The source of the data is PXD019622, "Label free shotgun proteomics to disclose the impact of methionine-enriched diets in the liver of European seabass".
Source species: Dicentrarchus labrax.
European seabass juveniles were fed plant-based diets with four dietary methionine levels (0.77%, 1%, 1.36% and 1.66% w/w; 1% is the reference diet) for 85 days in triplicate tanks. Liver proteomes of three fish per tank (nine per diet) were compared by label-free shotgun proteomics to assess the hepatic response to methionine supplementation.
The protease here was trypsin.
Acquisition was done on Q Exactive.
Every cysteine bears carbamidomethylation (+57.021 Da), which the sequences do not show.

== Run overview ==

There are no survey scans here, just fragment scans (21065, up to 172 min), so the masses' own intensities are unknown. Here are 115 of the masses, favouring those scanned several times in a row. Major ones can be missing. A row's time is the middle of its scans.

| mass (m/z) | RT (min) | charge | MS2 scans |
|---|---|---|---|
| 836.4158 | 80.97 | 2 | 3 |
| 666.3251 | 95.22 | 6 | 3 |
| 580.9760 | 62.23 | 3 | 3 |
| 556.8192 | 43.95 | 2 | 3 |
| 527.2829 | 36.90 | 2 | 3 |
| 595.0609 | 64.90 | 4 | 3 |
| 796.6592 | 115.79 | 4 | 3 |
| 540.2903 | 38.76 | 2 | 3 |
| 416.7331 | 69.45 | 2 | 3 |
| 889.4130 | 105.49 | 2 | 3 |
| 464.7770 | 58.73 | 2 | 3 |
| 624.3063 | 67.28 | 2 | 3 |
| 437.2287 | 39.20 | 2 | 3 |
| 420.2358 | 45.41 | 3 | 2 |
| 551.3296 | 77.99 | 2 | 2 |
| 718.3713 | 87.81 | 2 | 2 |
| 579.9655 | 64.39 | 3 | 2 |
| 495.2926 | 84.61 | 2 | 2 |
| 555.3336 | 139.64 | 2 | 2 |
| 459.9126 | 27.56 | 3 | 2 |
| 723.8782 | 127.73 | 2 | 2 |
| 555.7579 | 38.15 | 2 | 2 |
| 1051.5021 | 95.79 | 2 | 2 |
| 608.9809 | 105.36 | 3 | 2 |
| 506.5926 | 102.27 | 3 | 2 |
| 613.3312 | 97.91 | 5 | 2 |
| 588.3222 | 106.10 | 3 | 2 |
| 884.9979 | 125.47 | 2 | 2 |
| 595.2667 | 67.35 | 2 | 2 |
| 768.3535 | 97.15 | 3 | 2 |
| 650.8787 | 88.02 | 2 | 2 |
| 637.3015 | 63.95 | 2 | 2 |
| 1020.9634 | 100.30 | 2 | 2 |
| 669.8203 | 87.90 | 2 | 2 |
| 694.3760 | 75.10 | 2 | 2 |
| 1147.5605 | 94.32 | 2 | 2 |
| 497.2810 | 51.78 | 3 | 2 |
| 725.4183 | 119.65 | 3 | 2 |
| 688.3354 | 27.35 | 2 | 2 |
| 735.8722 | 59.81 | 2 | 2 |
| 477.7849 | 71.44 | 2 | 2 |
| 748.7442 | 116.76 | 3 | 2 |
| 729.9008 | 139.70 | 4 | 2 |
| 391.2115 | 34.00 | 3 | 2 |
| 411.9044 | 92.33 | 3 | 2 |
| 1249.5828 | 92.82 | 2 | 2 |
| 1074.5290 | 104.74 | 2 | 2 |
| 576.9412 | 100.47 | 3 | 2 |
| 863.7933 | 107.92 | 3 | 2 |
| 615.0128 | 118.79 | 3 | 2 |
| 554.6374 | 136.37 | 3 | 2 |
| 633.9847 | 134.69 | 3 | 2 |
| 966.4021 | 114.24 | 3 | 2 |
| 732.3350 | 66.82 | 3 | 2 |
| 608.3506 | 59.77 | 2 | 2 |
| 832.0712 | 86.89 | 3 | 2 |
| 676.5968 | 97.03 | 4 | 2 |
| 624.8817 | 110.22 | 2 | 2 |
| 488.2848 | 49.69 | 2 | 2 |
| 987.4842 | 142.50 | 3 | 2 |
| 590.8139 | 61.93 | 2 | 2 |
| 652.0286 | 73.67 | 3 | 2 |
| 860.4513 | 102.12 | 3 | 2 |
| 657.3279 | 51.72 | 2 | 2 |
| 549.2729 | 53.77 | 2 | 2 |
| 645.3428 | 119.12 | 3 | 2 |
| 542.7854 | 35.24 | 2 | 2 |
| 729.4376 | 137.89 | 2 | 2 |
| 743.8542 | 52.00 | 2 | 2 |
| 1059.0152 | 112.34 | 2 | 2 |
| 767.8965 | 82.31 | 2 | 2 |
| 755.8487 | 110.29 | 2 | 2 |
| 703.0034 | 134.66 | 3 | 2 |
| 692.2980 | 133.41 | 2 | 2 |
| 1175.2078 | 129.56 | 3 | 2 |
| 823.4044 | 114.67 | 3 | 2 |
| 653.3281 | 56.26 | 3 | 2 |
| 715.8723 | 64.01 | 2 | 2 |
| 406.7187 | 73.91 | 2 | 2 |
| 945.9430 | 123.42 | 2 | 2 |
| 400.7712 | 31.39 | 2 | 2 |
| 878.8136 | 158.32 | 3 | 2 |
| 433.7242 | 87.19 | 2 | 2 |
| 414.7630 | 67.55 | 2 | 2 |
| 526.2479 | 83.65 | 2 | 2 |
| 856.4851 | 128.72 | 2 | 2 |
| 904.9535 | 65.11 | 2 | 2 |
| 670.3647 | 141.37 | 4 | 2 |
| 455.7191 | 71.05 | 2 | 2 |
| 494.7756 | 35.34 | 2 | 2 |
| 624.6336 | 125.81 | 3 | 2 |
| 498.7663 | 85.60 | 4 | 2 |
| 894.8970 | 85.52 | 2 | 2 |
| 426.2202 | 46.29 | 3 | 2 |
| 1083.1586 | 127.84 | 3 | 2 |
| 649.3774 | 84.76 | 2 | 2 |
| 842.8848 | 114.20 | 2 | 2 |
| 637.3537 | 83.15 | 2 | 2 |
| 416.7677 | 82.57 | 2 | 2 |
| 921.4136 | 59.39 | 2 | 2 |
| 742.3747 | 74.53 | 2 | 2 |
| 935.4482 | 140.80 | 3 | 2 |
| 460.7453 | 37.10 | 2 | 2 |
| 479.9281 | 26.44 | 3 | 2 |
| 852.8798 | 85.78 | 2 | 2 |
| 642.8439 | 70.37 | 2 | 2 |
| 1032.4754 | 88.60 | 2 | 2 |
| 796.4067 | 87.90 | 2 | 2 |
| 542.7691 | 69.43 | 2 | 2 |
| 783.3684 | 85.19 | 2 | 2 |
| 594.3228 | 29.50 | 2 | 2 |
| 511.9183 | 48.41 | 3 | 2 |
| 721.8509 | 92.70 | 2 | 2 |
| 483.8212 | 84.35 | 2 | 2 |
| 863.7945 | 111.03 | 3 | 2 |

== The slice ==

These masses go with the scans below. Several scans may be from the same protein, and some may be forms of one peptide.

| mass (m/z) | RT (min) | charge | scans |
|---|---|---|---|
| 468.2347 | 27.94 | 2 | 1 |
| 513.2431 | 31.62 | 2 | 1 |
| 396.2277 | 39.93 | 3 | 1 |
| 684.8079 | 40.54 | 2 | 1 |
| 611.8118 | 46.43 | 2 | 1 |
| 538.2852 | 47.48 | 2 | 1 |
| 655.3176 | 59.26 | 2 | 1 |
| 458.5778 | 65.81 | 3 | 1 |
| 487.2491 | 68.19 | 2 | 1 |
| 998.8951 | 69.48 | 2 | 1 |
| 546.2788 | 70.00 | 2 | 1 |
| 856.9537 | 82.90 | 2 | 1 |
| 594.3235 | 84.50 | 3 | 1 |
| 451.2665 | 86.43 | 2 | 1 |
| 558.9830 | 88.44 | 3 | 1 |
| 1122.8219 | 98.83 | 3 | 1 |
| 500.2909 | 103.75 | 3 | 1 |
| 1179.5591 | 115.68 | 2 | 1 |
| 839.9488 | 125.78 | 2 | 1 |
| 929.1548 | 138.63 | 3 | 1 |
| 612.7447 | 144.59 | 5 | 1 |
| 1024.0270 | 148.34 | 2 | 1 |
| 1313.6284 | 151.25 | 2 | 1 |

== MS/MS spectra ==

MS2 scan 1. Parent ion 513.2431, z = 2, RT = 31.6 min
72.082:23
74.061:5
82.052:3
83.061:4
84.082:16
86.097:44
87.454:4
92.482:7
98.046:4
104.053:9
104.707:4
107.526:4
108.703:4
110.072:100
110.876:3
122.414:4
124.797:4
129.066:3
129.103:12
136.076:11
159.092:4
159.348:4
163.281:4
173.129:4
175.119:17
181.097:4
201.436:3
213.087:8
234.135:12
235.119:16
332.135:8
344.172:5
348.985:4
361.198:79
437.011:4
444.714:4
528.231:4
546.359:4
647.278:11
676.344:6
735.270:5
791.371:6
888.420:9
Annotation: 175.12 -> y_1 +R; 361.20 -> y_2 +W; 676.34 -> y_5 +SID; 791.37 -> y_6 +D; 888.42 -> y_7 +P; 444.71 -> y_7²⁺; 235.12 -> b_2 +HP; 344.17 -> y_2-NH3; 332.14 -> b_3-H2O; 647.28 -> b_6-H2O; 213.09 -> internal PD; 528.23 -> internal PDSID; 86.10 -> immonium L/I; 110.07 -> immonium H; 159.09 -> immonium W
Interpretation: HPDSIDWR
Confidence in the match: high, 99%
Source protein: Cathepsin H (A0A8C4FBG8)

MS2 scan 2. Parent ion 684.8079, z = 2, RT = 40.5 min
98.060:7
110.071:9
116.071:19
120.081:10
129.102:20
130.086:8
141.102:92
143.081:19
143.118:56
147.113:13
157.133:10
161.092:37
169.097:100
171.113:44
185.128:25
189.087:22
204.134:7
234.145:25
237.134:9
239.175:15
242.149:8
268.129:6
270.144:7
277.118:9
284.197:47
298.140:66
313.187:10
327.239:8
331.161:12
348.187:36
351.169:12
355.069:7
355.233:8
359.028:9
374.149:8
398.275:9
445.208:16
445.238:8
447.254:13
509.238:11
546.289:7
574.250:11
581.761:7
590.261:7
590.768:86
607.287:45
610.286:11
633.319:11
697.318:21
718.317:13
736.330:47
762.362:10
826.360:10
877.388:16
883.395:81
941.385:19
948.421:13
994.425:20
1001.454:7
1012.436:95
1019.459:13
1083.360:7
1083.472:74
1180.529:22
Annotation: 147.11 -> y_1 +K; 234.15 -> y_2 +S; 348.19 -> y_3 +N; 447.25 -> y_4 +V; 607.29 -> y_5 +C; 736.33 -> y_6 +E; 883.40 -> y_7 +F; 1012.44 -> y_8 +E; 1083.47 -> y_9 +A; 1180.53 -> y_10 +P; 590.77 -> y_10²⁺; 189.09 -> b_2 +TS; 129.10 -> y_1-H2O; 130.09 -> y_1-NH3; 331.16 -> y_3-NH3; 590.26 -> y_5-NH3; 718.32 -> y_6-H2O; 994.43 -> y_8-H2O; 581.76 -> y_10-H2O²⁺; 268.13 -> b_3-H2O; 161.09 -> a_2; 141.10 -> internal PA-CO; 169.10 -> internal PA; 277.12 -> internal EF; 298.14 -> internal PAE; 374.15 -> internal CVN; 445.21 -> internal PAEF; 574.25 -> internal PAEFE; 120.08 -> immonium F
Interpretation: TSPAEFECVNSK
Confidence in the match: high, 99%
Source protein: Copine-3 (A0A8C4H1V0)
Probably co-isolated: GILAADESTGTM(+15.99)GK, charge 2, m/z 683.83; its peaks: 171.11 -> b_2; 204.13 -> y_2; 284.20 -> b_3; 351.17 -> y_3; 355.23 -> b_4; 509.24 -> y_5; 610.29 -> y_6; 697.32 -> y_7; 826.36 -> y_8; 941.39 -> y_9

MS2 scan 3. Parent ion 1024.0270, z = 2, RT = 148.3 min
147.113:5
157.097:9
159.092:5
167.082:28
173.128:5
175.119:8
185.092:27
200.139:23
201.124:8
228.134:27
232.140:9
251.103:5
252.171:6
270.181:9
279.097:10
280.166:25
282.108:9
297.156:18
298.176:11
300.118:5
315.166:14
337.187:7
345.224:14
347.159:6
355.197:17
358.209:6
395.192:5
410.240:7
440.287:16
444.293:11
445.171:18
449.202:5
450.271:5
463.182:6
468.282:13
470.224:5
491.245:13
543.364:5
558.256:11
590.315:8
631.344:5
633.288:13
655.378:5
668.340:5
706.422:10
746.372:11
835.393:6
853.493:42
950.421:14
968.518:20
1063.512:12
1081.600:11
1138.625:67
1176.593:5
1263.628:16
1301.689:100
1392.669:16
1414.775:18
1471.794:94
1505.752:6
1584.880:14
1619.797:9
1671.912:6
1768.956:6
Annotation: 147.11 -> y_1 +K; 491.25 -> y_4 +DQT; 590.32 -> y_5 +V; 835.39 -> y_7 +NM; 950.42 -> y_8 +D; 1063.51 -> y_9 +I; 1176.59 -> y_10 +L; 1263.63 -> y_11 +S; 1392.67 -> y_12 +E; 1505.75 -> y_13 +I; 1619.80 -> y_14 +N; 228.13 -> b_2 +NL; 315.17 -> b_3 +S; 655.38 -> b_6 +LNI; 358.21 -> y_3-H2O; 297.16 -> b_3-H2O; 410.24 -> b_4-H2O; 200.14 -> a_2
Interpretation: NLSLNIESLIDNMVDQTK
Confidence in the match: high, 99%
Source protein: Diaphanous related formin 1 (A0A8C4I047)
Probably co-isolated: YDPSIGIYGLDFYVVLGR, charge 2, m/z 1024.03; its peaks: 175.12 -> y_1; 232.14 -> y_2; 279.10 -> b_2; 345.22 -> y_3; 444.29 -> y_4; 463.18 -> b_4; 543.36 -> y_5; 633.29 -> b_6; 706.42 -> y_6; 746.37 -> b_7; 853.49 -> y_7; 968.52 -> y_8; 1081.60 -> y_9; 1138.63 -> y_10; 1301.69 -> y_11; 1414.78 -> y_12; 1471.79 -> y_13; 1584.88 -> y_14; 1671.91 -> y_15; 1768.96 -> y_16

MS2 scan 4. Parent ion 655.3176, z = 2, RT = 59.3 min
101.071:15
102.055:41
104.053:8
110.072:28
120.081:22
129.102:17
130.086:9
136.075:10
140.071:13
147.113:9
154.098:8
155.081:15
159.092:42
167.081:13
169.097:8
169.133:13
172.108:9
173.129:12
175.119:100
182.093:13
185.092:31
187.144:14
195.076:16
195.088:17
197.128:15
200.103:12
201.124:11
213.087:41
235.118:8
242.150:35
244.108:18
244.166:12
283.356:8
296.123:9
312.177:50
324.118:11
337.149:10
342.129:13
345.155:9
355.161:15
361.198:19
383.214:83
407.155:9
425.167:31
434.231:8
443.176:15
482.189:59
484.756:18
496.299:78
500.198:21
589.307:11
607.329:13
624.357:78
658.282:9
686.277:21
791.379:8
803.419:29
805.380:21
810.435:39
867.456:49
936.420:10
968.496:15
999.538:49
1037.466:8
Annotation: 175.12 -> y_1 +R; 312.18 -> y_2 +H; 383.21 -> y_3 +A; 496.30 -> y_4 +L; 624.36 -> y_5 +Q; 810.44 -> y_6 +W; 867.46 -> y_7 +G; 434.23 -> y_7²⁺; 968.50 -> y_8 +T; 484.76 -> y_8²⁺; 213.09 -> b_2 +(-17.03)-QT; 342.13 -> b_3 +E; 443.18 -> b_4 +T; 500.20 -> b_5 +G; 686.28 -> b_6 +W; 607.33 -> y_5-NH3; 195.08 -> b_2-H2O; 324.12 -> b_3-H2O; 425.17 -> b_4-H2O; 482.19 -> b_5-H2O; 185.09 -> a_2; 658.28 -> a_6; 242.15 -> internal QL; 244.11 -> internal GW; 345.16 -> internal TGW; 101.07 -> immonium Q; 102.06 -> immonium E; 110.07 -> immonium H; 159.09 -> immonium W
Interpretation: (-17.03)-QTETGWQLAHR
Confidence in the match: high, 99%
Source protein: Copine-3 (A0A8C4H1V0)

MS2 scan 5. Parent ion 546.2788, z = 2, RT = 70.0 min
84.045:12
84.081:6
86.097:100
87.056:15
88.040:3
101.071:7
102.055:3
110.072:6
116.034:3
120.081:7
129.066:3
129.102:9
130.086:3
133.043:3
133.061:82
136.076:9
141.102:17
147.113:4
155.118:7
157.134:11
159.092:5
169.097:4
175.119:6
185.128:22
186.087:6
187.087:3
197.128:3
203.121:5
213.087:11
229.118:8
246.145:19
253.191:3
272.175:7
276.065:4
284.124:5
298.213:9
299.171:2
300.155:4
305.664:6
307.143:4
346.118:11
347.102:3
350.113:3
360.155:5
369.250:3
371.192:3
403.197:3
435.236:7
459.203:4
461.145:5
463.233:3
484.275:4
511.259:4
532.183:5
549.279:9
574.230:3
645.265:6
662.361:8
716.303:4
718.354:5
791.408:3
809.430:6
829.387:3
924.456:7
Annotation: 175.12 -> y_1 +R; 435.24 -> y_3 +LM(+15.99); 549.28 -> y_4 +N; 662.36 -> y_5 +I; 791.41 -> y_6 +E; 284.12 -> b_3-NH3; 88.04 -> a_1; 84.05 -> immonium E-H2O; 84.08 -> immonium K-NH3; 86.10 -> immonium L/I; 87.06 -> immonium N; 102.06 -> immonium E
Interpretation: DGKEINLM(+15.99)R
Confidence in the match: medium, 70%
Source protein: non-specific serine/threonine protein kinase (A0A8C4H3R4), if the peptide is right

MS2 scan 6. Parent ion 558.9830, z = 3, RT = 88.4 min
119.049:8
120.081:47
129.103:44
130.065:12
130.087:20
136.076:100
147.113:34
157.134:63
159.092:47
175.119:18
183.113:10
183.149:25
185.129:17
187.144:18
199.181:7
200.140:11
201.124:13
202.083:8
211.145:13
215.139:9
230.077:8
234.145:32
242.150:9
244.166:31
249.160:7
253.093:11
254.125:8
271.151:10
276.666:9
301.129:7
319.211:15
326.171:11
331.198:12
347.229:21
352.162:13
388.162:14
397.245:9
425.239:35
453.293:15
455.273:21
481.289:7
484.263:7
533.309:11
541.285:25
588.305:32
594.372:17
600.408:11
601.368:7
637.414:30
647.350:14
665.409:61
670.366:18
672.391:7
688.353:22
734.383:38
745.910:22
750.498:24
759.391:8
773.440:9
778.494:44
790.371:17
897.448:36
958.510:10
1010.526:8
Annotation: no ion series assigned
Interpretation: unassigned

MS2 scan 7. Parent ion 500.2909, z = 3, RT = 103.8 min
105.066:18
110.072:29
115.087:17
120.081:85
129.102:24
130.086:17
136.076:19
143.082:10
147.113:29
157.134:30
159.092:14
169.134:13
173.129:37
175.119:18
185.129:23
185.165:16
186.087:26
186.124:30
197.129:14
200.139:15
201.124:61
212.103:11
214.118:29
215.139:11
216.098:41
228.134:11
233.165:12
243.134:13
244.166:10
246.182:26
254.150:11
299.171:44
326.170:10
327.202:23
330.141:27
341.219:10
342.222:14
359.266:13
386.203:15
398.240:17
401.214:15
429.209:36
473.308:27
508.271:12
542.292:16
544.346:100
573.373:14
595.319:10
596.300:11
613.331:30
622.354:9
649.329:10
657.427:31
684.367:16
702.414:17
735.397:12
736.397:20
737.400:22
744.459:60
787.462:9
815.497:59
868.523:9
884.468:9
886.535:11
Annotation: 147.11 -> y_1 +K; 246.18 -> y_2 +V; 359.27 -> y_3 +I; 473.31 -> y_4 +N; 544.35 -> y_5 +A; 657.43 -> y_6 +I; 744.46 -> y_7 +S; 815.50 -> y_8 +A; 886.54 -> y_9 +A; 216.10 -> b_2 +SQ; 330.14 -> b_3 +N; 429.21 -> b_4 +V; 542.29 -> b_5 +L; 613.33 -> b_6 +A; 684.37 -> b_7 +A; 129.10 -> y_1-H2O; 130.09 -> y_1-NH3; 868.52 -> y_9-H2O; 595.32 -> b_6-H2O; 596.30 -> b_6-NH3; 737.40 -> b_8-H2O; 401.21 -> a_4; 115.09 -> internal AA-CO; 143.08 -> internal AA; 157.13 -> internal LA-CO; 173.13 -> internal SI-CO; 185.13 -> internal LA; 186.09 -> internal AN; 186.12 -> internal NV-CO; 200.14 -> internal NI-CO; 201.12 -> internal SI; 214.12 -> internal NV; 228.13 -> internal NI; 299.17 -> internal IAN; 327.20 -> internal NVL; 386.20 -> internal SIAN; 398.24 -> internal NVLA
Interpretation: SQNVLAAASIANIVK
Confidence in the match: high, 99%
Source protein: T-complex protein 1 subunit alpha (tcp1, A0A8P4G7X0)

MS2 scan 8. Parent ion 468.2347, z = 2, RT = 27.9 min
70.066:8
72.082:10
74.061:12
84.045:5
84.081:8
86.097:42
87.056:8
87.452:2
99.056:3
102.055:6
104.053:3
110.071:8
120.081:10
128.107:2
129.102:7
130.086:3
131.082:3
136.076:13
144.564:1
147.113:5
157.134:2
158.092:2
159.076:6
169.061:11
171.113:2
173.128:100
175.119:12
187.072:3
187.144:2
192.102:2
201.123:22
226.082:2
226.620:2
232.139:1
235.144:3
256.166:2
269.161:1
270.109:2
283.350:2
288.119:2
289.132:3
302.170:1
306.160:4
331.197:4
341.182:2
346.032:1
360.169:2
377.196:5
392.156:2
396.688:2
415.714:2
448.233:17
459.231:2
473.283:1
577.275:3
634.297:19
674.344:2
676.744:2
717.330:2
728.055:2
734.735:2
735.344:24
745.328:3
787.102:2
Annotation: 175.12 -> y_1 +R; 306.16 -> y_2 +M; 377.20 -> y_3 +A; 448.23 -> y_4 +A; 577.28 -> y_5 +E; 634.30 -> y_6 +G; 735.34 -> y_7 +T; 201.12 -> b_2 +SL; 302.17 -> b_3 +T; 158.09 -> y_1-NH3; 289.13 -> y_2-NH3; 360.17 -> y_3-NH3; 717.33 -> y_7-H2O; 415.71 -> y_8-H2O²⁺; 341.18 -> b_4-H2O; 173.13 -> a_2; 459.23 -> p-H2O²⁺; 131.08 -> internal TG-CO; 159.08 -> internal TG; 169.06 -> internal GE-H2O; 187.07 -> internal GE; 270.11 -> internal TGE-H2O; 288.12 -> internal TGE; 74.06 -> immonium T; 84.05 -> immonium E-H2O; 86.10 -> immonium L/I; 102.06 -> immonium E; 104.05 -> immonium M
Interpretation: SLTGEAAMR
Confidence in the match: high, 99%
Source protein: Copine-3 (A0A8C4H1V0)

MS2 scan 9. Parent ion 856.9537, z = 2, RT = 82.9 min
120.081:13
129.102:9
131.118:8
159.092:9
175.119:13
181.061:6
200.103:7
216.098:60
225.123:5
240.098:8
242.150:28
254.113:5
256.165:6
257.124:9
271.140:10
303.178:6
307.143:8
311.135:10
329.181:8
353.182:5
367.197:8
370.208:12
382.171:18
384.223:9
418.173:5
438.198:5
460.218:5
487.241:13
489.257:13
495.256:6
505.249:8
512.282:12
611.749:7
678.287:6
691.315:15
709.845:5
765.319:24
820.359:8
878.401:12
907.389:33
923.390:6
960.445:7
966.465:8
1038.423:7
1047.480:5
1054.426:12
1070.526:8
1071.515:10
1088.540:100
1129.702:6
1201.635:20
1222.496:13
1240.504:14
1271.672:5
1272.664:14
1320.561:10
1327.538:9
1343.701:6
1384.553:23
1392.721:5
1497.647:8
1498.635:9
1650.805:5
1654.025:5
Annotation: 307.14 -> y_2 +CK; 678.29 -> y_5 +NEQ; 765.32 -> y_6 +S; 878.40 -> y_7 +L; 1088.54 -> y_9 +PL; 1201.64 -> y_10 +L; 1272.66 -> y_11 +A; 1343.70 -> y_12 +A; 242.15 -> b_2 +LQ; 370.21 -> b_3 +Q; 512.28 -> b_5 +AA; 129.10 -> y_1-H2O; 418.17 -> y_3-NH3; 487.24 -> y_8-H2O²⁺; 1070.53 -> y_9-H2O; 1071.52 -> y_9-NH3; 225.12 -> b_2-NH3; 353.18 -> b_3-NH3; 495.26 -> b_5-NH3; 256.17 -> internal AAL; 271.14 -> internal QAA; 384.22 -> internal QAAL
Interpretation: LQQAALPLLSNEQCK
Confidence in the match: high, 99%
Source protein: chymotrypsin (LOC127351038, A0A8C4HM90)
Probably co-isolated: SQLGSWM(+15.99)SESDWQR, charge 2, m/z 856.87; its peaks: 175.12 -> y_1; 216.10 -> b_2; 303.18 -> y_2; 329.18 -> b_3; 489.26 -> y_3; 691.32 -> y_5; 820.36 -> y_6; 907.39 -> y_7; 1054.43 -> y_8; 1240.50 -> y_9; 1327.54 -> y_10; 1384.55 -> y_11; 1497.65 -> y_12

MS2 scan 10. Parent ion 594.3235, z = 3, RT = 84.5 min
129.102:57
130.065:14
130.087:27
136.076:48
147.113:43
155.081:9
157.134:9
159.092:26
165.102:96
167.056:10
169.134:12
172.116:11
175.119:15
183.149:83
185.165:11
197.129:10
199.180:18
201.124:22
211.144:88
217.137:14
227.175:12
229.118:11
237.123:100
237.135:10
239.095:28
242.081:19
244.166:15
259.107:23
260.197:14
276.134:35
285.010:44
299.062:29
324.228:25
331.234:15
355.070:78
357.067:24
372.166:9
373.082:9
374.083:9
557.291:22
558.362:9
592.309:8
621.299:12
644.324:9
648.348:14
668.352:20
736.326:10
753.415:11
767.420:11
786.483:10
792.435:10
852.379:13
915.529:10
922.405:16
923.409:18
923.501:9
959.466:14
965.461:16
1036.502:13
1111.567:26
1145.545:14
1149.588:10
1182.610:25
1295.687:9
Annotation: 147.11 -> y_1 +K; 260.20 -> y_2 +L; 331.23 -> y_3 +A; 558.36 -> y_5 +NI; 923.50 -> y_8 +NNH; 1111.57 -> y_10 +GM; 1182.61 -> y_11 +A; 1295.69 -> y_12 +L; 648.35 -> y_12²⁺; 753.42 -> y_14²⁺ +PL; 276.13 -> b_2 +FQ; 129.10 -> y_1-H2O; 130.09 -> y_1-NH3; 792.44 -> y_7-NH3; 259.11 -> b_2-NH3
Interpretation: FQPLLAGMNNHNIALK
Confidence in the match: high, 99%
Source protein: Diaphanous related formin 1 (A0A8C4I047)

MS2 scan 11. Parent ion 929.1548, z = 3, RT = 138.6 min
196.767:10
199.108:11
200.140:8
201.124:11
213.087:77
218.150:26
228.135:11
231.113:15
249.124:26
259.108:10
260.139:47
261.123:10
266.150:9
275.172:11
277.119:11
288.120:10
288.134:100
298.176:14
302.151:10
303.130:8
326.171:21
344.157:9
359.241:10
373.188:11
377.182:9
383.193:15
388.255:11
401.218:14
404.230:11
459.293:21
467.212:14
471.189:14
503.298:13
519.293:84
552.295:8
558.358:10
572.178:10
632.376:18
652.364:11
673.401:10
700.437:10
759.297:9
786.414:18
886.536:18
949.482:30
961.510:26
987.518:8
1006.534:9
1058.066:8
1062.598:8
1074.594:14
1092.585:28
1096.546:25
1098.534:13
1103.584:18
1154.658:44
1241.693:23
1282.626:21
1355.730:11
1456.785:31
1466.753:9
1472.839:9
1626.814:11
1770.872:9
Annotation: 218.15 -> y_2 +AK; 275.17 -> y_3 +G; 388.26 -> y_4 +L; 459.29 -> y_5 +A; 558.36 -> y_6 +V; 700.44 -> y_8 +AA; 886.54 -> y_10 +SV; 1472.84 -> y_16; 987.52 -> y_21²⁺; 1092.59 -> y_23²⁺ +PI; 277.12 -> b_2 +EF; 200.14 -> y_2-H2O; 201.12 -> y_2-NH3; 259.11 -> b_2-H2O; 471.19 -> b_4-H2O; 249.12 -> a_2
Interpretation: EFPDIPIGYSGHESGISISVAAVALGAK
Confidence in the match: fairly high, 90%
Source protein: N-acetylneuraminate-9-phosphate synthase (LOC127354883, A0A8C4GHR8)
Probably co-isolated: TWITNSPVADVAVVWAK, charge 2, m/z 929.00; its peaks: 288.13 -> b_2; 401.22 -> b_3; 404.23 -> y_3; 503.30 -> y_4; 673.40 -> y_6; 1154.66 -> y_11; 1241.69 -> y_12; 1355.73 -> y_13; 1456.79 -> y_14

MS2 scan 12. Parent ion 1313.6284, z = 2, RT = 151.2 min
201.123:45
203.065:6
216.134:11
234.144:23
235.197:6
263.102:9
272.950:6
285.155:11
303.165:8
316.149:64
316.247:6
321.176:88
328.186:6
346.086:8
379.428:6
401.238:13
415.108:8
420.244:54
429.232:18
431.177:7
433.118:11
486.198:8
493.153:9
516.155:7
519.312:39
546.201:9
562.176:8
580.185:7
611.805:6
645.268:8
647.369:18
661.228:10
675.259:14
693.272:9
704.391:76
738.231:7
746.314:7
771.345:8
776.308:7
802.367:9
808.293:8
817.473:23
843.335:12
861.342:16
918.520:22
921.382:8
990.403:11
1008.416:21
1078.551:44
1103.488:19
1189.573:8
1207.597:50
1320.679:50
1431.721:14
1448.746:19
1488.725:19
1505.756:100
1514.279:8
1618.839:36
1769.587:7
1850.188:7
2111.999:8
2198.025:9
Annotation: 234.14 -> y_2 +SK; 321.18 -> y_3 +S; 420.24 -> y_4 +V; 519.31 -> y_5 +V; 647.37 -> y_6 +Q; 704.39 -> y_7 +G; 817.47 -> y_8 +L; 918.52 -> y_9 +T; 1078.55 -> y_10 +C; 1207.60 -> y_11 +E; 1320.68 -> y_12 +L; 1448.75 -> y_13 +Q; 1505.76 -> y_14 +G; 1618.84 -> y_15 +L; 2198.03 -> y_20; 201.12 -> b_2 +TV; 316.15 -> b_3 +D; 429.23 -> b_4 +L; 746.31 -> b_7 +SDD; 861.34 -> b_8 +D; 1008.42 -> b_9 +F; 216.13 -> y_2-H2O; 303.17 -> y_3-H2O; 1189.57 -> y_11-H2O; 1431.72 -> y_13-NH3; 1488.73 -> y_14-NH3; 843.34 -> b_8-H2O; 990.40 -> b_9-H2O; 1103.49 -> b_10-H2O; 401.24 -> a_4; 203.07 -> internal SD; 263.10 -> internal DF; 285.16 -> internal GQV; 328.19 -> internal VDL; 346.09 -> internal DDD; 431.18 -> internal DLSD; 433.12 -> internal SDDD; 493.15 -> internal DDDF
Interpretation: TVDLSDDDFLGQLECTLGQVVSSK
Confidence in the match: high, 99%
Source protein: Copine-3 (A0A8C4H1V0)

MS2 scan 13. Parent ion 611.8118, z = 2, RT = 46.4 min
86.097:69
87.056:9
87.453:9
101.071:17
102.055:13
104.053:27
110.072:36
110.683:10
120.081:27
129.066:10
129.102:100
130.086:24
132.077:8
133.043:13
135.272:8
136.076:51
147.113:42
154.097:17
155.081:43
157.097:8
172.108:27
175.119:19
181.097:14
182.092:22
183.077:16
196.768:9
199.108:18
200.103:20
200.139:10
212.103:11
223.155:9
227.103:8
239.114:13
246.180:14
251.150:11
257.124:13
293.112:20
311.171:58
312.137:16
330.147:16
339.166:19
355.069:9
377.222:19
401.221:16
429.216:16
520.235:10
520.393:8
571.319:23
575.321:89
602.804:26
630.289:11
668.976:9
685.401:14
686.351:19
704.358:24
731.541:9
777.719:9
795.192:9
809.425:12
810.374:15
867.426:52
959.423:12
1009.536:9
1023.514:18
Annotation: 147.11 -> y_1 +K; 246.18 -> y_2 +V; 377.22 -> y_3 +M; 575.32 -> y_5 +PT; 704.36 -> y_6 +E; 867.43 -> y_7 +Y; 1023.51 -> y_9 +GV; 200.10 -> b_2 +QA; 257.12 -> b_3 +G; 129.10 -> y_1-H2O; 130.09 -> y_1-NH3; 686.35 -> y_6-H2O; 182.09 -> b_2-H2O; 183.08 -> b_2-NH3; 239.11 -> b_3-H2O; 339.17 -> b_4-NH3; 630.29 -> b_6-H2O; 959.42 -> b_9-H2O; 101.07 -> a_1; 172.11 -> a_2; 602.80 -> p-H2O²⁺; 129.07 -> internal AG; 157.10 -> internal GV; 181.10 -> internal PT-H2O; 199.11 -> internal PT; 227.10 -> internal EP; 293.11 -> internal YE; 312.14 -> internal PTM-H2O; 330.15 -> internal PTM; 429.22 -> internal PTMV; 102.06 -> immonium E; 104.05 -> immonium M; 136.08 -> immonium Y
Interpretation: QAGVYEPTMVK
Confidence in the match: high, 99%
Source protein: T-complex protein 1 subunit alpha (tcp1, A0A8P4G7X0)

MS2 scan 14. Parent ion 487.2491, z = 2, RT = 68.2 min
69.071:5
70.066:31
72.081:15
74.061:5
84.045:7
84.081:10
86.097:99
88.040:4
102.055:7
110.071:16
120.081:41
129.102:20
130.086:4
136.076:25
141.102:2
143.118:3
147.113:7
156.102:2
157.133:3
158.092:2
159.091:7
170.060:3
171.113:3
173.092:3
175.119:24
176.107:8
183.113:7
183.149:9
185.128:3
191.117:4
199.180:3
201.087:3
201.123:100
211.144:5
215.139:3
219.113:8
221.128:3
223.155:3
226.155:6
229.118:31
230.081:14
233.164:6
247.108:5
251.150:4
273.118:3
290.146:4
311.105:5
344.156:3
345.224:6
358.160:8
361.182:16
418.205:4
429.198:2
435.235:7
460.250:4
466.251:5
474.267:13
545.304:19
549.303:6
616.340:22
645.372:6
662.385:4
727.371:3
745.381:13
Annotation: 175.12 -> y_1 +R; 290.15 -> y_2 +D; 361.18 -> y_3 +A; 474.27 -> y_4 +L; 545.30 -> y_5 +A; 616.34 -> y_6 +A; 745.38 -> y_7 +E; 229.12 -> b_2 +DL; 358.16 -> b_3 +E; 429.20 -> b_4 +A; 158.09 -> y_1-NH3; 273.12 -> y_2-NH3; 344.16 -> y_3-NH3; 727.37 -> y_7-H2O; 88.04 -> a_1; 201.12 -> a_2; 157.13 -> internal AL-CO; 173.09 -> internal EA-CO; 185.13 -> internal AL; 201.09 -> internal EA; 84.05 -> immonium E-H2O; 86.10 -> immonium L/I; 102.06 -> immonium E
Interpretation: DLEAALADR
Confidence in the match: high, 99%
Source protein: MICOS complex subunit MIC60 (immt, A0A8C4DWH4)

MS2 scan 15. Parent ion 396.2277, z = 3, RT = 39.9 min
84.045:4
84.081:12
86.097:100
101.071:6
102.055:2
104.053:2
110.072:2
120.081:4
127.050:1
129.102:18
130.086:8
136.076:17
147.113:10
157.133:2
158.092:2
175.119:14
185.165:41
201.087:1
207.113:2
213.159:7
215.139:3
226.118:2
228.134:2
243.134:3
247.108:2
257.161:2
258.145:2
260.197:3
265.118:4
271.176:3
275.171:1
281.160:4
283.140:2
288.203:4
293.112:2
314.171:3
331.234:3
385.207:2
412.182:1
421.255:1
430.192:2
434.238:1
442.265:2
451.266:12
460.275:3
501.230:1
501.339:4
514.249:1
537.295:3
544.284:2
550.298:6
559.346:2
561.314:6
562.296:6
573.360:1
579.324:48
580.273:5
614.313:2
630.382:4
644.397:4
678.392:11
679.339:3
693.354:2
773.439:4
Annotation: 147.11 -> y_1 +K; 260.20 -> y_2 +I; 331.23 -> y_3 +A; 460.28 -> y_4 +E; 573.36 -> y_5 +L; 644.40 -> y_6 +A; 773.44 -> y_7 +E; 451.27 -> y_8²⁺ +K; 537.30 -> y_10²⁺ +GD; 614.31 -> b_6; 129.10 -> y_1-H2O; 130.09 -> y_1-NH3; 442.27 -> y_4-H2O; 258.15 -> a_3; 314.17 -> internal EAL; 385.21 -> internal ALEA; 430.19 -> internal GDKE; 84.05 -> immonium E-H2O; 84.08 -> immonium K-NH3; 86.10 -> immonium L/I; 102.06 -> immonium E
Interpretation: IGDKEALEAIK
Confidence in the match: high, 99%
Source protein: asparaginase (aspg, A0A8C4E4Y2)

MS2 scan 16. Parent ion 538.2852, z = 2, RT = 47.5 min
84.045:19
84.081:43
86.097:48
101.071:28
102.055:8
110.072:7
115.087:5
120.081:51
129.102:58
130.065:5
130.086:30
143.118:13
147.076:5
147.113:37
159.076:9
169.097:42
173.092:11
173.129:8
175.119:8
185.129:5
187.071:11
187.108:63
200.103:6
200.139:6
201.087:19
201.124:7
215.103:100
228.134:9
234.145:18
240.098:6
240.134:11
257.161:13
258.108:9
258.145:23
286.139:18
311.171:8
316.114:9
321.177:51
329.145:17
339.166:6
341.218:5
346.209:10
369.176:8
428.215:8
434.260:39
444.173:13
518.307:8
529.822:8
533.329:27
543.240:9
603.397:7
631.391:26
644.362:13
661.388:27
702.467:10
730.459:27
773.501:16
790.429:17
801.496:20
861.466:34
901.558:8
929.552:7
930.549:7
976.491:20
Annotation: 147.11 -> y_1 +K; 234.15 -> y_2 +S; 321.18 -> y_3 +S; 434.26 -> y_4 +L; 533.33 -> y_5 +V; 661.39 -> y_6 +Q; 790.43 -> y_7 +E; 861.47 -> y_8 +A; 976.49 -> y_9 +D; 215.10 -> b_2 +VD; 286.14 -> b_3 +A; 543.24 -> b_5 +EQ; 129.10 -> y_1-H2O; 130.09 -> y_1-NH3; 644.36 -> y_6-NH3; 187.11 -> a_2; 258.15 -> a_3; 159.08 -> internal DA-CO; 173.09 -> internal AE-CO; 173.13 -> internal LS-CO; 187.07 -> internal DA; 200.14 -> internal QV-CO; 201.09 -> internal AE; 201.12 -> internal LS; 228.13 -> internal QV; 240.10 -> internal EQ-H2O; 258.11 -> internal EQ; 316.11 -> internal DAE; 329.15 -> internal AEQ; 341.22 -> internal QVL; 428.22 -> internal AEQV; 444.17 -> internal DAEQ; 84.05 -> immonium E-H2O; 84.08 -> immonium K-NH3; 86.10 -> immonium L/I; 101.07 -> immonium Q; 102.06 -> immonium E
Interpretation: VDAEQVLSSK
Confidence in the match: high, 99%
Source protein: MICOS complex subunit MIC60 (immt, A0A8C4DWH4)
Probably co-isolated: RLTFLVAQK, charge 2, m/z 538.33; its peaks: 346.21 -> y_3; 518.31 -> b_4; 631.39 -> b_5; 730.46 -> b_6; 801.50 -> b_7; 929.55 -> b_8

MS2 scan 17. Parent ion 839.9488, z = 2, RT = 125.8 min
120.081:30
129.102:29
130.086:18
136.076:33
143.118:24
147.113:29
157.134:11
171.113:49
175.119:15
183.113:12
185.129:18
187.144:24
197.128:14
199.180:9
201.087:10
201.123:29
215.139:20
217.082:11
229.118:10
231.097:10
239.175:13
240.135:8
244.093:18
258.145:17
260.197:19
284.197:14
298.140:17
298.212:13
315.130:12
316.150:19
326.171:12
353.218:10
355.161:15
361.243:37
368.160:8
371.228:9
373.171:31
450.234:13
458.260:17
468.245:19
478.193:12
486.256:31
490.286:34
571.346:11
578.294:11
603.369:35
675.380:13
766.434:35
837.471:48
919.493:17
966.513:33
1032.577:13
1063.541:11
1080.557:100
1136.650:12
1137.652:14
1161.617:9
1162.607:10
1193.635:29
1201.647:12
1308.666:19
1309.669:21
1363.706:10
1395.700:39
Annotation: 147.11 -> y_1 +K; 260.20 -> y_2 +L; 361.24 -> y_3 +T; 490.29 -> y_4 +E; 603.37 -> y_5 +I; 766.43 -> y_6 +Y; 837.47 -> y_7 +A; 966.51 -> y_8 +E; 1080.56 -> y_9 +N; 1193.64 -> y_10 +I; 1308.67 -> y_11 +D; 1395.70 -> y_12 +S; 171.11 -> b_2 +LG; 284.20 -> b_3 +L; 371.23 -> b_4 +S; 486.26 -> b_5 +D; 129.10 -> y_1-H2O; 130.09 -> y_1-NH3; 353.22 -> b_4-H2O; 468.25 -> b_5-H2O; 143.12 -> a_2; 458.26 -> a_5; 183.11 -> internal LS-H2O; 187.14 -> internal TL-CO; 197.13 -> internal TL-H2O; 201.09 -> internal EA; 201.12 -> internal LS; 215.14 -> internal TL; 229.12 -> internal DI; 231.10 -> internal ET; 240.14 -> internal GLS-H2O; 244.09 -> internal NE; 258.15 -> internal GLS; 298.14 -> internal LSD-H2O; 315.13 -> internal NEA; 316.15 -> internal LSD; 373.17 -> internal GLSD; 478.19 -> internal NEAY; 136.08 -> immonium Y; 1309.67 -> y_11+i
Interpretation: LGLSDINEAYIETLK
Confidence in the match: high, 99%
Source protein: Cysteine protease (A0A8P4KLA3)

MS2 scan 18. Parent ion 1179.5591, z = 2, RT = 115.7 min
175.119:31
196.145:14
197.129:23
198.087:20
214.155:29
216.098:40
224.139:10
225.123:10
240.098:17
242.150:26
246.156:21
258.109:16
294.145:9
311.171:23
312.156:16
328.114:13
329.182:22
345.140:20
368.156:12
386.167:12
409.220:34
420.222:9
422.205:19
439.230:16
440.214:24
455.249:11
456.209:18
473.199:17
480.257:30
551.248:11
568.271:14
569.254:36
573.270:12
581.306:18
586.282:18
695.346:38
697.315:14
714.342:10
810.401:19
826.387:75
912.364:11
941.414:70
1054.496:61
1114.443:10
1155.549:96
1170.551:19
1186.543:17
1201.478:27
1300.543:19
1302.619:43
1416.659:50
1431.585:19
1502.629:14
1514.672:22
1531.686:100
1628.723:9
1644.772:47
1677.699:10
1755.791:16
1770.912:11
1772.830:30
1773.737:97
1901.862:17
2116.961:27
Annotation: 175.12 -> y_1 +R; 246.16 -> y_2 +A; 409.22 -> y_3 +Y; 480.26 -> y_4 +A; 581.31 -> y_5 +T; 695.35 -> y_6 +N; 826.39 -> y_7 +M; 941.41 -> y_8 +D; 1054.50 -> y_9 +L; 1155.55 -> y_10 +T; 1302.62 -> y_11 +F; 1416.66 -> y_12 +N; 1531.69 -> y_13 +D; 1644.77 -> y_14 +L; 1772.83 -> y_15 +Q; 1901.86 -> y_16 +E; 2116.96 -> y_18 +SQ; 242.15 -> b_2 +QL; 329.18 -> b_3 +S; 586.28 -> b_5 +QE; 714.34 -> b_6 +Q; 1514.67 -> y_13-NH3; 1755.79 -> y_15-NH3; 224.14 -> b_2-H2O; 225.12 -> b_2-NH3; 311.17 -> b_3-H2O; 312.16 -> b_3-NH3; 439.23 -> b_4-H2O; 440.21 -> b_4-NH3; 568.27 -> b_5-H2O; 569.25 -> b_5-NH3; 697.32 -> b_6-NH3; 810.40 -> b_7-NH3; 1186.54 -> b_10-NH3; 214.16 -> a_2; 1170.55 -> p-H2O²⁺; 198.09 -> internal SQ-H2O; 216.10 -> internal SQ; 240.10 -> internal QE-H2O; 258.11 -> internal QE; 345.14 -> internal SQE; 368.16 -> internal QEQ-H2O; 386.17 -> internal QEQ; 473.20 -> internal SQEQ
Interpretation: QLSQEQLDNFTLDMNTAYAR
Confidence in the match: high, 99%
Source protein: MICOS complex subunit MIC60 (immt, A0A8C4DWH4)
Probably co-isolated: SALDSLPSSAMVSMACCATGSTR, charge 2, m/z 1180.52; its peaks: 420.22 -> y_4; 912.36 -> y_8; 1114.44 -> y_10; 1201.48 -> y_11; 1300.54 -> y_12; 1431.59 -> y_13; 1502.63 -> y_14; 1773.74 -> y_17

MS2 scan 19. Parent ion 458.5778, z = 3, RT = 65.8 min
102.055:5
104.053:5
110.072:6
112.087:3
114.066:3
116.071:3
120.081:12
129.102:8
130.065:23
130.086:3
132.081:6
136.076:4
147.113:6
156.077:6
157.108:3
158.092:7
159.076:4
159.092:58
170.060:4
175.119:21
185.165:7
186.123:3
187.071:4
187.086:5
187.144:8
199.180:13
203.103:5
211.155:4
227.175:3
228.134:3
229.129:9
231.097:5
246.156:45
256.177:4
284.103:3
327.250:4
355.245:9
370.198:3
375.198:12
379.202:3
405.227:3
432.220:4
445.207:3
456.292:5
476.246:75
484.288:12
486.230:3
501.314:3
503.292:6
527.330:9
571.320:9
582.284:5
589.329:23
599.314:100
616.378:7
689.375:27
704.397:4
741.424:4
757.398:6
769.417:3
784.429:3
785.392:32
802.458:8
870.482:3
Annotation: 175.12 -> y_1 +R; 246.16 -> y_2 +A; 375.20 -> y_3 +E; 476.25 -> y_4 +T; 589.33 -> y_5 +L; 256.18 -> b_2 +RV; 355.25 -> b_3 +V; 484.29 -> b_4 +E; 599.31 -> b_5 +D; 785.39 -> b_6 +W; 157.11 -> y_1-H2O; 158.09 -> y_1-NH3; 229.13 -> y_2-NH3; 571.32 -> y_5-H2O; 757.40 -> y_6-H2O; 379.20 -> y_6-H2O²⁺; 120.08 -> b_2-NH3²⁺; 582.28 -> b_5-NH3; 327.25 -> a_3; 456.29 -> a_4; 203.10 -> internal TE-CO; 231.10 -> internal TE; 102.06 -> immonium E; 112.09 -> immonium R-NH3; 159.09 -> immonium W
Interpretation: RVVEDWLTEAR
Confidence in the match: high, 99%
Source protein: MICOS complex subunit MIC60 (immt, A0A8C4DWH4)

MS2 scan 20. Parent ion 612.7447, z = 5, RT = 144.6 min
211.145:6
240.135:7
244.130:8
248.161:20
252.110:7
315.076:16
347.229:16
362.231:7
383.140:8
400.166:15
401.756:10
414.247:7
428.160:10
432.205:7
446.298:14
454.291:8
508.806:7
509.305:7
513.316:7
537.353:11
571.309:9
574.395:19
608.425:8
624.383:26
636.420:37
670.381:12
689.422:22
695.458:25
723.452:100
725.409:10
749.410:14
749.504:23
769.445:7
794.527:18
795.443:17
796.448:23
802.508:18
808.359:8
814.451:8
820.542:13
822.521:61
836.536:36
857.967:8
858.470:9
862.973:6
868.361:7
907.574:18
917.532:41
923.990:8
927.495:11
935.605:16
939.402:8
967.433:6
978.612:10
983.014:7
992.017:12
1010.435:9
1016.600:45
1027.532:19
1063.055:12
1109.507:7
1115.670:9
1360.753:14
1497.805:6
Annotation: 248.16 -> y_2 +TK; 347.23 -> y_3 +V; 446.30 -> y_4 +V; 574.40 -> y_5 +K; 689.42 -> y_6 +D; 802.51 -> y_7 +L; 401.76 -> y_7²⁺; 917.53 -> y_8 +D; 1016.60 -> y_9 +V; 508.81 -> y_9²⁺; 1115.67 -> y_10 +V; 1360.75 -> y_12 +NM; 1497.81 -> y_13 +H; 749.41 -> y_13²⁺; 862.97 -> y_15²⁺ +NL; 927.50 -> y_16²⁺ +E; 992.02 -> y_17²⁺ +E; 1027.53 -> y_18²⁺ +A; 1063.06 -> y_19²⁺ +A; 513.32 -> b_5; 723.45 -> b_7 +PL; 362.23 -> b_7²⁺; 822.52 -> b_8 +V; 935.61 -> b_9 +L; 725.41 -> b_14²⁺; 983.01 -> y_17-H2O²⁺; 240.14 -> b_3-H2O; 695.46 -> a_7; 794.53 -> a_8; 211.15 -> internal PL; 244.13 -> internal DK; 252.11 -> internal HN; 414.25 -> internal SAVR; 509.31 -> y_9²⁺+i
Interpretation: VSAVRPLVLAAEENLHNMVVDLDKVVTK
Confidence in the match: high, 99%
Source protein: MICOS complex subunit MIC60 (immt, A0A8C4DWH4)

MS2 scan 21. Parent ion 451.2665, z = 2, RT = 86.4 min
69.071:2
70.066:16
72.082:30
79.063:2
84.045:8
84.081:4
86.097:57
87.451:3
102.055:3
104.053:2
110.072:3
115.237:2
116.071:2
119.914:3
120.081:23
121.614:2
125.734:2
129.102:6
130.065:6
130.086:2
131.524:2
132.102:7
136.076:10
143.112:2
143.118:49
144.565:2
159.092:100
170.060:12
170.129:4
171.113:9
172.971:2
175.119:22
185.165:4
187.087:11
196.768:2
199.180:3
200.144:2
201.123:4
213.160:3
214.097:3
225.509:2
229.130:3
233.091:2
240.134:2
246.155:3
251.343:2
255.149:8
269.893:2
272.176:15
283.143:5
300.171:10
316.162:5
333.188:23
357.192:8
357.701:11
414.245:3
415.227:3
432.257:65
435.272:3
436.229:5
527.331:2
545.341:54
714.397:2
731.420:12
Annotation: 175.12 -> y_1 +R; 246.16 -> y_2 +A; 333.19 -> y_3 +S; 432.26 -> y_4 +V; 545.34 -> y_5 +L; 731.42 -> y_6 +W; 171.11 -> b_2 +GL; 357.19 -> b_3 +W; 229.13 -> y_2-NH3; 316.16 -> y_3-NH3; 414.25 -> y_4-H2O; 415.23 -> y_4-NH3; 527.33 -> y_5-H2O; 714.40 -> y_6-NH3; 357.70 -> y_6-NH3²⁺; 143.12 -> a_2; 185.17 -> internal LV-CO; 213.16 -> internal LV; 272.18 -> internal LW-CO; 300.17 -> internal LW; 72.08 -> immonium V; 86.10 -> immonium L/I; 159.09 -> immonium W
Interpretation: GLWLVSAR
Confidence in the match: high, 99%
Source protein: PrdX deacylase domain-containing protein 1 (prorsd1, A0A8P4KGR2)

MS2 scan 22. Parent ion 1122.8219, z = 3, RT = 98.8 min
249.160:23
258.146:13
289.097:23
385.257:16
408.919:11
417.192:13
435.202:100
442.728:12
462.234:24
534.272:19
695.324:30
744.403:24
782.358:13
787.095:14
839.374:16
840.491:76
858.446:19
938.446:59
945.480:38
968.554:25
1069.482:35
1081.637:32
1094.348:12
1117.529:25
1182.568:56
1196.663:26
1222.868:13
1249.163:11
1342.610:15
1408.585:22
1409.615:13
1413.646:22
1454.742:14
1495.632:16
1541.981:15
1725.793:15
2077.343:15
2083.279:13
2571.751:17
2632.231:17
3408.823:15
Annotation: 435.20 -> y_3 +CQK; 534.27 -> y_4 +V; 744.40 -> y_6 +PL; 858.45 -> y_8 +GG; 945.48 -> y_9 +S; 1117.53 -> y_11 +GD; 1408.59 -> y_13 +CM; 1495.63 -> y_14 +S; 695.32 -> b_6; 782.36 -> b_7 +S; 839.37 -> b_8 +G; 938.45 -> b_9 +V; 1069.48 -> b_10 +M; 1182.57 -> b_11 +I; 1342.61 -> b_12 +C; 1413.65 -> b_13 +A; 258.15 -> y_2-NH3; 417.19 -> y_3-H2O; 289.10 -> internal CQ
Interpretation: HWGSNISGVMICAGGDGATSCMGDSGGPLVCQK
Confidence in the match: high, 99%
Source protein: chymotrypsin (LOC127351038, A0A8C4HM90)

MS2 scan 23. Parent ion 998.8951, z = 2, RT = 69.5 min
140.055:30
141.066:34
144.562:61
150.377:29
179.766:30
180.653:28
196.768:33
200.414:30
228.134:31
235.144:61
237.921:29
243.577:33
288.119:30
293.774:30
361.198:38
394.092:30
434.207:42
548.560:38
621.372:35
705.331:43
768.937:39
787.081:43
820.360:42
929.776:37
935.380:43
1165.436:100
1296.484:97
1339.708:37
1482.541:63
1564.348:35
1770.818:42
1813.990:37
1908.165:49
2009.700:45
Annotation: 361.20 -> y_2 +WR; 705.33 -> y_6; 820.36 -> y_7 +D; 935.38 -> y_8 +D; 1165.44 -> y_10 +DD; 1296.48 -> y_11 +M; 1482.54 -> y_13 +GE; 288.12 -> b_3 +ASE; 141.07 -> b_2-H2O
Interpretation: ASELNGEMDDDDTGGEWR
Confidence in the match: fairly high, 90%
Source protein: Myosin XVIIIAb (myo18ab, A0A8C4GJL4)

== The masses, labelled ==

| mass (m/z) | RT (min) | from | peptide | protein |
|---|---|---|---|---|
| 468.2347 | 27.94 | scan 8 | SLTGEAAMR | Copine-3 (A0A8C4H1V0) |
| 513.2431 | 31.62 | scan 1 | HPDSIDWR | Cathepsin H (A0A8C4FBG8) |
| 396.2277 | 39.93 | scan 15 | IGDKEALEAIK | aspg |
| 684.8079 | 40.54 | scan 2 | TSPAEFECVNSK | Copine-3 (A0A8C4H1V0) |
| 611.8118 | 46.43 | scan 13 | QAGVYEPTMVK | tcp1 |
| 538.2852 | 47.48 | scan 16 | VDAEQVLSSK | immt |
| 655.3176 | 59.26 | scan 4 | (-17.03)-QTETGWQLAHR | Copine-3 (A0A8C4H1V0) |
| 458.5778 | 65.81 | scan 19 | RVVEDWLTEAR | immt |
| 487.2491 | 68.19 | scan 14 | DLEAALADR | immt |
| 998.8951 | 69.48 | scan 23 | ASELNGEMDDDDTGGEWR | myo18ab |
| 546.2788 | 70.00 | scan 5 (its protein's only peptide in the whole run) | DGKEINLM(+15.99)R (uncertain) | non-specific serine/threonine protein kinase (A0A8C4H3R4), if the peptide is right (rests on one peptide) |
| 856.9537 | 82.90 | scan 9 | LQQAALPLLSNEQCK | chymotrypsin (A0A8C4HM90) |
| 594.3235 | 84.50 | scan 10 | FQPLLAGMNNHNIALK | Diaphanous related formin 1 (A0A8C4I047) |
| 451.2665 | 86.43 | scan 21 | GLWLVSAR | prorsd1 |
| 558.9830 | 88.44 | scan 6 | no label | - |
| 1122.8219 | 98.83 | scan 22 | HWGSNISGVMICAGGDGATSCMGDSGGPLVCQK | chymotrypsin (A0A8C4HM90) |
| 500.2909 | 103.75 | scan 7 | SQNVLAAASIANIVK | tcp1 |
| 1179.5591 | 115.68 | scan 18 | QLSQEQLDNFTLDMNTAYAR | immt |
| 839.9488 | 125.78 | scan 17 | LGLSDINEAYIETLK | Cysteine protease (A0A8P4KLA3) |
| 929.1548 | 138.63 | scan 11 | EFPDIPIGYSGHESGISISVAAVALGAK | N-acetylneuraminate-9-phosphate synthase (A0A8C4GHR8) |
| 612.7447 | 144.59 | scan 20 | VSAVRPLVLAAEENLHNMVVDLDKVVTK | immt |
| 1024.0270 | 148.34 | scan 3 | NLSLNIESLIDNMVDQTK | Diaphanous related formin 1 (A0A8C4I047) |
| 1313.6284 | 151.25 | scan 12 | TVDLSDDDFLGQLECTLGQVVSSK | Copine-3 (A0A8C4H1V0) |

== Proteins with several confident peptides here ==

- Scans 2, 4, 8 and 12: 4 peptides of Copine-3 (A0A8C4H1V0). These scans cover residues 111-134, 193-203, 266-277 and 503-511 of its 566 residues.
- Scans 3 and 10: 2 peptides of Diaphanous related formin 1 (A0A8C4I047). These scans cover residues 250-265 and 412-429 of its 1155 residues.
- Scans 7 and 13: 2 peptides of T-complex protein 1 subunit alpha (tcp1, A0A8P4G7X0). These scans cover residues 22-36 and 503-513 of its 558 residues.
- Scans 9 and 22: 2 peptides of chymotrypsin (LOC127351038, A0A8C4HM90). These scans cover residues 174-188 and 190-222 of its 264 residues.
- Scans 14, 16, 18, 19 and 20: 5 peptides of MICOS complex subunit MIC60 (immt, A0A8C4DWH4). These scans cover residues 293-301, 334-361, 519-528, 538-557 and 731-741 of its 768 residues.